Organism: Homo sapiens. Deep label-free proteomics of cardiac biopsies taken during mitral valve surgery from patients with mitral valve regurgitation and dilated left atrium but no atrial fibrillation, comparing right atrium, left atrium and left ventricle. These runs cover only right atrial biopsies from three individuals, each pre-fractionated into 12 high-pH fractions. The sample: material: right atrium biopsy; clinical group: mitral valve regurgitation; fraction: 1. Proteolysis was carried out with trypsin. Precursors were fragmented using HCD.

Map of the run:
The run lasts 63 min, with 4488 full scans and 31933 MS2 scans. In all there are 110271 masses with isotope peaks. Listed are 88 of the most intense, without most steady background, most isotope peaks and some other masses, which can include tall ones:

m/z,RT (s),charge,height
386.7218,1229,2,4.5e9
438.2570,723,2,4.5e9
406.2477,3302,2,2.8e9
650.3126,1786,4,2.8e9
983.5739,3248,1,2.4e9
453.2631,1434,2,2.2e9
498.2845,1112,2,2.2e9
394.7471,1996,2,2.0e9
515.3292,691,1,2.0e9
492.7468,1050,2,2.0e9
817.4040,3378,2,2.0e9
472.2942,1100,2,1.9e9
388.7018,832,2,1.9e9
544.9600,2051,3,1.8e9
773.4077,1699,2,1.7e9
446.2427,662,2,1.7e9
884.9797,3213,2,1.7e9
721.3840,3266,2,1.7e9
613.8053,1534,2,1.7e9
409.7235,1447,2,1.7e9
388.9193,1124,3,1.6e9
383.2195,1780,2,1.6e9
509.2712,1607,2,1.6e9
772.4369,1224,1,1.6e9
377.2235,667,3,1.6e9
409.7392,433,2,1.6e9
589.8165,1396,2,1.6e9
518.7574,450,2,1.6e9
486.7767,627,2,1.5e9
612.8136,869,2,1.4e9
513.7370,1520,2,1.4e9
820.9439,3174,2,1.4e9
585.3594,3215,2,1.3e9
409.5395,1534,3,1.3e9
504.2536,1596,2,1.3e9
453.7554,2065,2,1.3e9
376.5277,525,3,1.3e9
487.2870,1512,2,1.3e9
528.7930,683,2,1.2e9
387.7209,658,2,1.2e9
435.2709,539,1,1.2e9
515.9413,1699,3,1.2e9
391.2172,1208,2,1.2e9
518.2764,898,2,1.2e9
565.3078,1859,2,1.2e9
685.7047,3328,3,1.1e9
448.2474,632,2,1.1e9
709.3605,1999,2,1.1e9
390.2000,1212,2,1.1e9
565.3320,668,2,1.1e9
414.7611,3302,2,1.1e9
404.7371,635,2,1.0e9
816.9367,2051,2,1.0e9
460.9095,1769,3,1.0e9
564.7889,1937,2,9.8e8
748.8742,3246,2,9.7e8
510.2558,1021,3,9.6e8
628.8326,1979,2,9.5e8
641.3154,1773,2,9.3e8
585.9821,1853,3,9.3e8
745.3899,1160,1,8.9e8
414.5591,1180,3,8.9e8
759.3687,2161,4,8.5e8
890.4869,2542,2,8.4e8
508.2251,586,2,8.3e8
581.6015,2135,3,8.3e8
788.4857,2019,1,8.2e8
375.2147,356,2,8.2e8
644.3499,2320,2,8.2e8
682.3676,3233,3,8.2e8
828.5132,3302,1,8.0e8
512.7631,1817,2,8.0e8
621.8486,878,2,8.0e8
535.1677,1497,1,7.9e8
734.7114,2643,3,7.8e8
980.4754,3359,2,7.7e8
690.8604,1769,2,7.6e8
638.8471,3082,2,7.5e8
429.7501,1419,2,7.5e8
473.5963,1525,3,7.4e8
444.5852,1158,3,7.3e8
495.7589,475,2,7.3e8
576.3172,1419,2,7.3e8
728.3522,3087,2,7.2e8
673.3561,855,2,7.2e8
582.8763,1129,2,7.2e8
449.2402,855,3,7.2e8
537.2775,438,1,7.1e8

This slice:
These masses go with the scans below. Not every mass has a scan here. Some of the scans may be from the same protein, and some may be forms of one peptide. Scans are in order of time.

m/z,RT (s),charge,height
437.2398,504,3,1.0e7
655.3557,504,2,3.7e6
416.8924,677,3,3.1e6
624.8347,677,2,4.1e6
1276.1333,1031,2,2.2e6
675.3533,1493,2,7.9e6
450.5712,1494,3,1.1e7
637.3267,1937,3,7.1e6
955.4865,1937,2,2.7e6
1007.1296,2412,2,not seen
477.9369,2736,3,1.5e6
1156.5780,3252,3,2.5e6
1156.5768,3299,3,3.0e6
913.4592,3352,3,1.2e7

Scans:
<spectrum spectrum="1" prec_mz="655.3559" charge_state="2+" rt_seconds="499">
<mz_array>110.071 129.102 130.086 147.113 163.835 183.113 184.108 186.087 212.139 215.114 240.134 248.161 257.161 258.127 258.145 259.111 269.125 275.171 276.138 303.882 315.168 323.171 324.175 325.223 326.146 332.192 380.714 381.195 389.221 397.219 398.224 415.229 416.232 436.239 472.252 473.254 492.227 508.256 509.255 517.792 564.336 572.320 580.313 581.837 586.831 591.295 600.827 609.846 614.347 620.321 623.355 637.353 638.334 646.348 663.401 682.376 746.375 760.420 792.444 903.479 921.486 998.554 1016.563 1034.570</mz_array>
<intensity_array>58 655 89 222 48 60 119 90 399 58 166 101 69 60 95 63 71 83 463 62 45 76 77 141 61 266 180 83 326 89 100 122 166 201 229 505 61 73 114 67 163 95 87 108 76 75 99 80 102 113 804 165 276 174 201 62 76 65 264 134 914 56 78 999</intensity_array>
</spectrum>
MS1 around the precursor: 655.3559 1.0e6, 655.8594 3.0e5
Assignment: M(+15.99)KIEEVKSTTK
Estimated confidence: 99%
Source protein: RuvB-like 1 (RUVBL1, Q9Y265)
Ion assignments: 147.113 (y1+); 248.161 (y2+); 436.239 (y4+); 564.336 (y5+); 663.401 (y6+); 792.444 (y7+); 921.486 (y8+); 1034.570 (y9+); 517.792 (y9++); 581.837 (y10++); 276.138 (b2+); 389.221 (b3+); 746.375 (b6+); 129.102 (y1-H2O+); 130.086 (y1-NH3+); 903.479 (y8-H2O+); 1016.563 (y9-H2O+); 212.139 (b2-CH4SO+); 258.127 (b2-H2O+); 259.111 (b2-NH3+); 325.223 (b3-CH4SO+); 682.376 (b6-CH4SO+); 472.252 (b8-H2O++); 998.554 (b9-CH4SO+); 623.355 (parent-CH4SO++); 646.348 (parent-H2O++)

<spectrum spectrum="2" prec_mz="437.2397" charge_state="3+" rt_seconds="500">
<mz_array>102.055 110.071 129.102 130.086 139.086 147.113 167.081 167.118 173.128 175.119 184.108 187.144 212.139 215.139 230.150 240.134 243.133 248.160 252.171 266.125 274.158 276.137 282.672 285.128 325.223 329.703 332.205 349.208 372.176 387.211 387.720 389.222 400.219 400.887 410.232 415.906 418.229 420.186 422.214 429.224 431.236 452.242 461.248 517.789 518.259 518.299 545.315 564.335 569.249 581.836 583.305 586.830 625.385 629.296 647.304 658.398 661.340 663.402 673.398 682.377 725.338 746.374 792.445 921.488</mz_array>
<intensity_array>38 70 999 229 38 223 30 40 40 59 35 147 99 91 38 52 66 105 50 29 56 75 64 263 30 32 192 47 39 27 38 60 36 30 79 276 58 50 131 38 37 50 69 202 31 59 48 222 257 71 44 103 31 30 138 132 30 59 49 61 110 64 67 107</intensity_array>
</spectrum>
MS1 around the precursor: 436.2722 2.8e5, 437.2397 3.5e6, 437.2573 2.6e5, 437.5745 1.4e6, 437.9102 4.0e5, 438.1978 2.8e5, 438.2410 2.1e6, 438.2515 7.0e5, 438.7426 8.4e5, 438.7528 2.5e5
The same neutral mass as scan 1, at another charge and at about the same time. The peaks in common include that scan's y1+, y2+, y5+, y6+, y7+, y8+, y9++ and y10++.
Assignment: M(+15.99)KIEEVKSTTK
Estimated confidence: 99%
Source protein: RuvB-like 1 (RUVBL1, Q9Y265)
Ion assignments: 147.113 (y1+); 248.160 (y2+); 349.208 (y3+); 564.335 (y5+); 282.672 (y5++); 663.402 (y6+); 332.205 (y6++); 792.445 (y7+); 921.488 (y8+); 461.248 (y8++); 517.789 (y9++); 581.836 (y10++); 276.137 (b2+); 389.222 (b3+); 518.259 (b4+); 647.304 (b5+); 746.374 (b6+); 129.102 (y1-H2O+); 130.086 (y1-NH3+); 230.150 (y2-H2O+); 418.229 (y4-H2O+); 274.158 (y5-NH3++); 387.720 (y7-H2O++); 452.242 (y8-H2O++); 212.139 (b2-CH4SO+); 325.223 (b3-CH4SO+); 583.305 (b5-CH4SO+); 629.296 (b5-H2O+); 682.377 (b6-CH4SO+); 429.224 (b7-NH3++); 415.906 (parent-CH4SO+++); 431.236 (parent-H2O+++); 372.176 (int IEE); 102.055 (immonium E)

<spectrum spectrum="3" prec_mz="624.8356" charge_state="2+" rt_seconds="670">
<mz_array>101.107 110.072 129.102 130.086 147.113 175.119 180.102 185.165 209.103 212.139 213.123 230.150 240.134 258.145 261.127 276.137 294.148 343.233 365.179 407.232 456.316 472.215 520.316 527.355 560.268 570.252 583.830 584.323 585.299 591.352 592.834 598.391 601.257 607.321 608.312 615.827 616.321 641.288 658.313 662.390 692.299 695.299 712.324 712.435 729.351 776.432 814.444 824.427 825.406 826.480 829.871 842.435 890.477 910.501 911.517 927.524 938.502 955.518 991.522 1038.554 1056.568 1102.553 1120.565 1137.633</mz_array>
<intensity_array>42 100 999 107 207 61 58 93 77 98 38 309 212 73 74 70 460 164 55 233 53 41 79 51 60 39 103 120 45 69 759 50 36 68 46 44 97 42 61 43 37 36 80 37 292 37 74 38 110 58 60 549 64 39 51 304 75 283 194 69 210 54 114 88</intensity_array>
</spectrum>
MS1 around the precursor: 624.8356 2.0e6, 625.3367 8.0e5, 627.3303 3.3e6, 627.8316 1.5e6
Assignment: KETNNAAIIM(+15.99)K
Estimated confidence: 99%
Source protein: Glia maturation factor beta (GMFB, P60983)
Ion assignments: 147.113 (y1+); 294.148 (y2+); 407.232 (y3+); 520.316 (y4+); 591.352 (y5+); 662.390 (y6+); 776.432 (y7+); 890.477 (y8+); 991.522 (y9+); 1120.565 (y10+); 258.145 (b2+); 658.313 (b6+); 729.351 (b7+); 365.179 (b7++); 842.435 (b8+); 955.518 (b9+); 1102.553 (b10+); 129.102 (y1-H2O+); 130.086 (y1-NH3+); 276.137 (y2-H2O+); 343.233 (y3-CH4SO+); 456.316 (y4-CH4SO+); 527.355 (y5-CH4SO+); 598.391 (y6-CH4SO+); 712.435 (y7-CH4SO+); 826.480 (y8-CH4SO+); 1056.568 (y10-CH4SO+); 240.134 (b2-H2O+); 570.252 (b5-NH3+); 641.288 (b6-NH3+); 712.324 (b7-NH3+); 824.427 (b8-H2O+); 825.406 (b8-NH3+); 1038.554 (b10-CH4SO+); 101.107 (a1+); 230.150 (a2+); 814.444 (a8+); 927.524 (a9+); 592.834 (parent-CH4SO++); 615.827 (parent-H2O++); 616.321 (parent-NH3++); 261.127 (int IM(+15.99))

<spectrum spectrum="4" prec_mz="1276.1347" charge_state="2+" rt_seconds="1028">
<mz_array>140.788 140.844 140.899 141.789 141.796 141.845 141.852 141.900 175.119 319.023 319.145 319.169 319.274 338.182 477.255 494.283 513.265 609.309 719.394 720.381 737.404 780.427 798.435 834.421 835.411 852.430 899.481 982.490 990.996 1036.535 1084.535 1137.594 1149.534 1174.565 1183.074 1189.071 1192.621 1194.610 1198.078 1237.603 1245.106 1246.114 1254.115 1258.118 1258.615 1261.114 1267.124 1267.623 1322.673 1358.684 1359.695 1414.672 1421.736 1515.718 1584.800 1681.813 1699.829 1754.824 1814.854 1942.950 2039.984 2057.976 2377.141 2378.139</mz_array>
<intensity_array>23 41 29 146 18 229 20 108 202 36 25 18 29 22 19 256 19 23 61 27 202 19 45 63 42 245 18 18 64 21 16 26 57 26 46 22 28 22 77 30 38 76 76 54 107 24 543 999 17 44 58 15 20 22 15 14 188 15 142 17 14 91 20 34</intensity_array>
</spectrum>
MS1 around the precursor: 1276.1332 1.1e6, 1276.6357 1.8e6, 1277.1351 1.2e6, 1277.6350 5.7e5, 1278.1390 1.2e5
Assignment: none found

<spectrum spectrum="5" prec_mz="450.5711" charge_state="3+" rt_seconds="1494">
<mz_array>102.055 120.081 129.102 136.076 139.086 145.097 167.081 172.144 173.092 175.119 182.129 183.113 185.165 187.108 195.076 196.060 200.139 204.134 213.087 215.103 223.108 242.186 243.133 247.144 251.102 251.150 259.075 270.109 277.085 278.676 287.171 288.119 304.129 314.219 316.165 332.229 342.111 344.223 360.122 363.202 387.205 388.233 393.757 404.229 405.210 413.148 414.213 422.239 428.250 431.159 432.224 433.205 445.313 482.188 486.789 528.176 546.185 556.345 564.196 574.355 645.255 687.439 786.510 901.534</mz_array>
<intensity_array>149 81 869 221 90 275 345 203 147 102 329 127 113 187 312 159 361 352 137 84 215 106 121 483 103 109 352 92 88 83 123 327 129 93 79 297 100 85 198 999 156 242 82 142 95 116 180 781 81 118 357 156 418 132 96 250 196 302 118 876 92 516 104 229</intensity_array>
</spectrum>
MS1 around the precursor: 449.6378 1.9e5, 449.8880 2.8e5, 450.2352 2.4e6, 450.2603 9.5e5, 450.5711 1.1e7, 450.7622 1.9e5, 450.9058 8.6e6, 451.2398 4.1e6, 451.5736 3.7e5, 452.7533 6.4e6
Assignment: EM(+15.99)TADVIELKGK
Estimated confidence: 99%
Source protein: Isoleucine--tRNA ligase, mitochondrial (IARS2, Q9NSE4)
Ion assignments: 204.134 (y2+); 332.229 (y3+); 445.313 (y4+); 574.355 (y5+); 687.439 (y6+); 344.223 (y6++); 786.510 (y7+); 393.757 (y7++); 901.534 (y8+); 486.789 (y9++); 277.085 (b2+); 564.196 (b5+); 129.102 (y1-H2O+); 187.108 (y2-NH3+); 314.219 (y3-H2O+); 556.345 (y5-H2O+); 278.676 (y5-H2O++); 213.087 (b2-CH4SO+); 259.075 (b2-H2O+); 360.122 (b3-H2O+); 431.159 (b4-H2O+); 546.185 (b5-H2O+); 645.255 (b6-H2O+); 102.055 (a1+); 270.109 (int TAD-H2O); 288.119 (int TAD); 428.250 (int ELKG)

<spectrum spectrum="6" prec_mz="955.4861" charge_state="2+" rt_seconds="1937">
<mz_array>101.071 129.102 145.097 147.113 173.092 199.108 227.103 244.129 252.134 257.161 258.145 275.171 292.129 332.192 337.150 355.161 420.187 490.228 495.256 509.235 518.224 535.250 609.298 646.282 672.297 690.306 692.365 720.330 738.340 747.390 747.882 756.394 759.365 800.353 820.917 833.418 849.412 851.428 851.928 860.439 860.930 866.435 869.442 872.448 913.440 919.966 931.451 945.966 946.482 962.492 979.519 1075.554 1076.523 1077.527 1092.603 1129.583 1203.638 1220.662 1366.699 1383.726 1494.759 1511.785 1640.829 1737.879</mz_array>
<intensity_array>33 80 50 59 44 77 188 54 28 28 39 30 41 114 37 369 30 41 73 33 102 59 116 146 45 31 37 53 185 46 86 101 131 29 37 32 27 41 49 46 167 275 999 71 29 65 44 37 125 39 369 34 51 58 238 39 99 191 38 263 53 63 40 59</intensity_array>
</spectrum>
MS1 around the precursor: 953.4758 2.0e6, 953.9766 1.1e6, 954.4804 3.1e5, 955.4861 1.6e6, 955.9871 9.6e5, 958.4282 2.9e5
Assignment: ATPEQYQILKENYGQK
Estimated confidence: 99%
Source protein: Farnesyl pyrophosphate synthase (FDPS, P14324)
Ion assignments: 147.113 (y1+); 275.171 (y2+); 332.192 (y3+); 495.256 (y4+); 609.298 (y5+); 738.340 (y6+); 866.435 (y7+); 979.519 (y8+); 1092.603 (y9+); 1220.662 (y10+); 1383.726 (y11+); 692.365 (y11++); 1511.785 (y12+); 756.394 (y12++); 1640.829 (y13+); 820.917 (y13++); 1737.879 (y14+); 869.442 (y14++); 919.966 (y15++); 173.092 (b2+); 690.306 (b6+); 931.451 (b8+); 129.102 (y1-H2O+); 257.161 (y2-H2O+); 258.145 (y2-NH3+); 720.330 (y6-H2O+); 849.412 (y7-NH3+); 962.492 (y8-NH3+); 1203.638 (y10-NH3+); 1366.699 (y11-NH3+); 1494.759 (y12-NH3+); 747.390 (y12-H2O++); 747.882 (y12-NH3++); 860.439 (y14-H2O++); 860.930 (y14-NH3++); 252.134 (b3-H2O+); 509.235 (b5-H2O+); 672.297 (b6-H2O+); 800.353 (b7-H2O+); 913.440 (b8-H2O+); 145.097 (a2+); 946.482 (parent-H2O++); 199.108 (int TP); 227.103 (int PE); 292.129 (int QY); 337.150 (int PEQ-H2O); 355.161 (int PEQ); 420.187 (int QYQ); 518.224 (int PEQY); 535.250 (int KENY); 646.282 (int PEQYQ); 759.365 (int PEQYQI); 101.071 (immonium Q)

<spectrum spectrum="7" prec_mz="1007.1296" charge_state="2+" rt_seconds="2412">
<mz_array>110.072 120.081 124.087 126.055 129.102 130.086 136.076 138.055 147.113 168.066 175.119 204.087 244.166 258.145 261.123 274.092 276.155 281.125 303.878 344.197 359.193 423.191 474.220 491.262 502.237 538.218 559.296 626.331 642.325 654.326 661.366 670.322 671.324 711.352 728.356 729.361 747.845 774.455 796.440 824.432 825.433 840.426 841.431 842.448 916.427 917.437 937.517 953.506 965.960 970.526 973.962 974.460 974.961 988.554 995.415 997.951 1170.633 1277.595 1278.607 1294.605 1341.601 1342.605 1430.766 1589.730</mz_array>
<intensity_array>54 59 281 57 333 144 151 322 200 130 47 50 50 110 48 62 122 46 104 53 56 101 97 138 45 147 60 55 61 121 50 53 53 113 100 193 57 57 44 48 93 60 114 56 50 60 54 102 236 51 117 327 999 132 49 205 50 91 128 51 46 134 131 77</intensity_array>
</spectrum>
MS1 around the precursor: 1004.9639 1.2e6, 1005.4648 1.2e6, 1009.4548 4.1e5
Assignment: not identified

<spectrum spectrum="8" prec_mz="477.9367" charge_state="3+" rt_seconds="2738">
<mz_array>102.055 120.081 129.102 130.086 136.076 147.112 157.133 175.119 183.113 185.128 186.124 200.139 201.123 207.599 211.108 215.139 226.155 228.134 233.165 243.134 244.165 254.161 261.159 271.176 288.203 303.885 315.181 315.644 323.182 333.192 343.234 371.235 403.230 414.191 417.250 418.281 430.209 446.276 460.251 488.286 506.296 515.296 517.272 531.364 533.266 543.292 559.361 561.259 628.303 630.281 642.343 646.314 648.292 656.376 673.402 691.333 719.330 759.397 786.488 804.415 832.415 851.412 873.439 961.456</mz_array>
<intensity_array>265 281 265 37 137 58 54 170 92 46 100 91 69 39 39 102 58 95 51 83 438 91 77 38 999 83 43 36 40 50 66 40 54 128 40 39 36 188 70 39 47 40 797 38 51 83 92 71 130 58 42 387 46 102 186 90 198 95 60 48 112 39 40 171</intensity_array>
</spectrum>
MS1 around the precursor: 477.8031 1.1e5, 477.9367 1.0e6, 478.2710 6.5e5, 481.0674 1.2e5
Assignment: GKFLINLEGGDIR
Estimated confidence: 99%
Source protein: Isoleucine--tRNA ligase, mitochondrial (IARS2, Q9NSE4)
Ion assignments: 175.119 (y1+); 288.203 (y2+); 403.230 (y3+); 460.251 (y4+); 517.272 (y5+); 646.314 (y6+); 759.397 (y7+); 873.439 (y8+); 186.124 (b2+); 333.192 (b3+); 446.276 (b4+); 559.361 (b5+); 673.402 (b6+); 786.488 (b7+); 271.176 (y2-NH3+); 628.303 (y6-H2O+); 315.181 (b3-H2O+); 656.376 (b6-NH3+); 418.281 (a4+); 531.364 (a5+); 200.139 (int IN-CO); 215.139 (int LE-CO); 228.134 (int IN); 233.165 (int FL-CO); 243.134 (int LE); 261.159 (int FL); 488.286 (int FLIN); 102.055 (immonium E); 120.081 (immonium F)

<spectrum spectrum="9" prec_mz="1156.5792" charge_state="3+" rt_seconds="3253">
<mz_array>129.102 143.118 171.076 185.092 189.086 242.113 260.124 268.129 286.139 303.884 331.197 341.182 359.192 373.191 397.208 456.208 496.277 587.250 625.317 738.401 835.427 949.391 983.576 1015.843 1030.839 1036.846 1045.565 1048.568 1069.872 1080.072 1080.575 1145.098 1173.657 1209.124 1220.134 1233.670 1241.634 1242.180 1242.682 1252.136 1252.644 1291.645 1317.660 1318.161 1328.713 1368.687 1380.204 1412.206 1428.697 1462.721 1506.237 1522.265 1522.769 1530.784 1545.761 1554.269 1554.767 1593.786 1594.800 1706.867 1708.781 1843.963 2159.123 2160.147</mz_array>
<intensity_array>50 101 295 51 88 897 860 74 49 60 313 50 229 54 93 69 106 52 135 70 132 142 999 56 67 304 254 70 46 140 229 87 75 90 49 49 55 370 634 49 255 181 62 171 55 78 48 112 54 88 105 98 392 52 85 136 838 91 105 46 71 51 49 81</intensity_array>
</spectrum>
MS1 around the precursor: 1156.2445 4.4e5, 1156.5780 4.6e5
Assignment: TSAVPSTSTMSQEPELLISGM(+15.99)EKPLPLRTDFS selected as M+2
Estimated confidence: 75%
Alternatives: TSAVPSTSTMSQ(+0.98)EPELLISGM(+15.99)EKPLPLRTDFS selected as M+1 (prob. 15%)
Deamidation and a 13C precursor both add about 1 Da.
Source protein: Stimulator of interferon genes protein (STING1, Q86WV6)
Ion assignments, assuming the first: 835.427 (y7+); 1045.565 (y9+); 1173.657 (y10+); 1593.786 (y14+); 1706.867 (y15+); 2159.123 (y19+); 1080.072 (y19++); 1252.136 (y22++); 1317.660 (y23++); 1554.269 (y28++); 189.086 (b2+); 260.124 (b3+); 359.192 (b4+); 1220.134 (y22-CH4SO++); 1522.265 (y28-CH4SO++); 1545.761 (y28-NH3++); 1594.800 (y29-H2O++); 171.076 (b2-H2O+); 242.113 (b3-H2O+); 341.182 (b4-H2O+); 1412.206 (b27-H2O++); 331.197 (a4+); 268.129 (int PST-H2O); 286.139 (int PST); 1080.575 (y19++ isotope); 1252.644 (y22++ isotope); 1318.161 (y23++ isotope); 1522.769 (y28-CH4SO++ isotope); 1554.767 (y28++ isotope)

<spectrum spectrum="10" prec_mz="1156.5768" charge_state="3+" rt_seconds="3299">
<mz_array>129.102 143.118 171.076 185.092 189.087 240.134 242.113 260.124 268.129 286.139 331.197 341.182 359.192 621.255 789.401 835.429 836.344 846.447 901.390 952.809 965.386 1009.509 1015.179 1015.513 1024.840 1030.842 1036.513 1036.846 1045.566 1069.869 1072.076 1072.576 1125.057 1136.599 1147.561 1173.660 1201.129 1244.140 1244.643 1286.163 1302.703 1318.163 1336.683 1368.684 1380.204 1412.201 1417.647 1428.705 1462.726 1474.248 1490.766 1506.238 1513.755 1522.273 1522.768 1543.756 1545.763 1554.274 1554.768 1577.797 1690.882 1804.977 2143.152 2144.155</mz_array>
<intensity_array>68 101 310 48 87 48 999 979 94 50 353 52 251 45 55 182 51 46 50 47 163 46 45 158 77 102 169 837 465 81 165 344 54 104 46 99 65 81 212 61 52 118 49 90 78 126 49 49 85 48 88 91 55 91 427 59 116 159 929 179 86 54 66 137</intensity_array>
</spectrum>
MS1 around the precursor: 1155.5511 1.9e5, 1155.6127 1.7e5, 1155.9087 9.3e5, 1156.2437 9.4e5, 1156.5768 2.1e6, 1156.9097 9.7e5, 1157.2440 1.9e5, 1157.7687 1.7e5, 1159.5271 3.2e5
Assignment: TSAVPSTSTM(+15.99)SQ(+0.98)EPELLISGMEKPLPLRTDFS selected as M+1
Estimated confidence: 85%
Source protein: Stimulator of interferon genes protein (STING1, Q86WV6)
Ion assignments: 835.429 (y7+); 1045.566 (y9+); 1173.660 (y10+); 1302.703 (y11+); 1490.766 (y13+); 1577.797 (y14+); 789.401 (y14++); 1690.882 (y15+); 2143.152 (y19+); 1072.076 (y19++); 1136.599 (y20++); 1201.129 (y21++); 1244.643 (y22++); 1318.163 (y23++); 1368.684 (y24++); 1412.201 (y25++); 1462.726 (y26++); 1506.238 (y27++); 1554.768 (y28++); 1069.869 (y29+++); 189.087 (b2+); 260.124 (b3+); 359.192 (b4+); 1336.683 (y24-CH4SO++); 1522.768 (y28-CH4SO++); 1545.763 (y28-H2O++); 171.076 (b2-H2O+); 242.113 (b3-H2O+); 341.182 (b4-H2O+); 331.197 (a4+); 185.092 (int PS); 268.129 (int PST-H2O); 286.139 (int PST); 621.255 (int PSTSTM(+15.99)); 1072.576 (y19++ isotope); 2144.155 (y19+ isotope)

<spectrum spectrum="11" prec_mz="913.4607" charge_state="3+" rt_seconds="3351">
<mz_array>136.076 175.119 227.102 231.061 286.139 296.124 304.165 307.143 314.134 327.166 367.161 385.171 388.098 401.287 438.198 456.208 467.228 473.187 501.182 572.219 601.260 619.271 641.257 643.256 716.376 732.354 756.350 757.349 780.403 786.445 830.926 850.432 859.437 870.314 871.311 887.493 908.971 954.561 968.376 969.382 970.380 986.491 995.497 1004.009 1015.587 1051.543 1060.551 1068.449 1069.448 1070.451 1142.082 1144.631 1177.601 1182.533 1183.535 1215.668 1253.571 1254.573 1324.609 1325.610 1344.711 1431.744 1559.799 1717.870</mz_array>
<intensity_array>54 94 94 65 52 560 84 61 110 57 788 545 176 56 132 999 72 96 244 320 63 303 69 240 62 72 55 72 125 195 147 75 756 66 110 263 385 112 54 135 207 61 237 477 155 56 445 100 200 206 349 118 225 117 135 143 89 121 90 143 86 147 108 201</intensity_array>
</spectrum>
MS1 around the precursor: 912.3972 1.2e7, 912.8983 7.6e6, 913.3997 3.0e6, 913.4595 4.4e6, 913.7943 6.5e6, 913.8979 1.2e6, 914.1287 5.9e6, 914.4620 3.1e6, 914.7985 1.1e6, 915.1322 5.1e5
Assignment: no reliable match

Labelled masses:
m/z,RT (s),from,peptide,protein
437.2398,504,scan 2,M(+15.99)KIEEVKSTTK,RUVBL1
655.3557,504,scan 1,M(+15.99)KIEEVKSTTK,RUVBL1
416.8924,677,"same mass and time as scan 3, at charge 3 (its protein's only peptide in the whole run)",KETNNAAIIM(+15.99)K,GMFB (rests on one peptide)
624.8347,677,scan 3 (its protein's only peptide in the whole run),KETNNAAIIM(+15.99)K,GMFB (rests on one peptide)
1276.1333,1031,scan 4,unknown,-
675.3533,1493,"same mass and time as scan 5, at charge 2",EM(+15.99)TADVIELKGK,IARS2
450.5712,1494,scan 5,EM(+15.99)TADVIELKGK,IARS2
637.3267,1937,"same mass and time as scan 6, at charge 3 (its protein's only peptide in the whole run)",ATPEQYQILKENYGQK,FDPS (rests on one peptide)
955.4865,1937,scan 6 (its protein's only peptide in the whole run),ATPEQYQILKENYGQK,FDPS (rests on one peptide)
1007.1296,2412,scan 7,unknown,-
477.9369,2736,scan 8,GKFLINLEGGDIR,IARS2
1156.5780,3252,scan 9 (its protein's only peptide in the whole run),TSAVPSTSTMSQEPELLISGM(+15.99)EKPLPLRTDFS selected as M+2 (uncertain),STING1 (rests on one peptide)
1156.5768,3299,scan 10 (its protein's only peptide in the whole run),TSAVPSTSTM(+15.99)SQ(+0.98)EPELLISGMEKPLPLRTDFS selected as M+1,STING1 (rests on one peptide)
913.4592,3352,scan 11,unknown,-

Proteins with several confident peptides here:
- Scans 5 and 8: 2 peptides of Isoleucine--tRNA ligase, mitochondrial (IARS2, Q9NSE4). These scans cover residues 948-970 of its 1012 residues.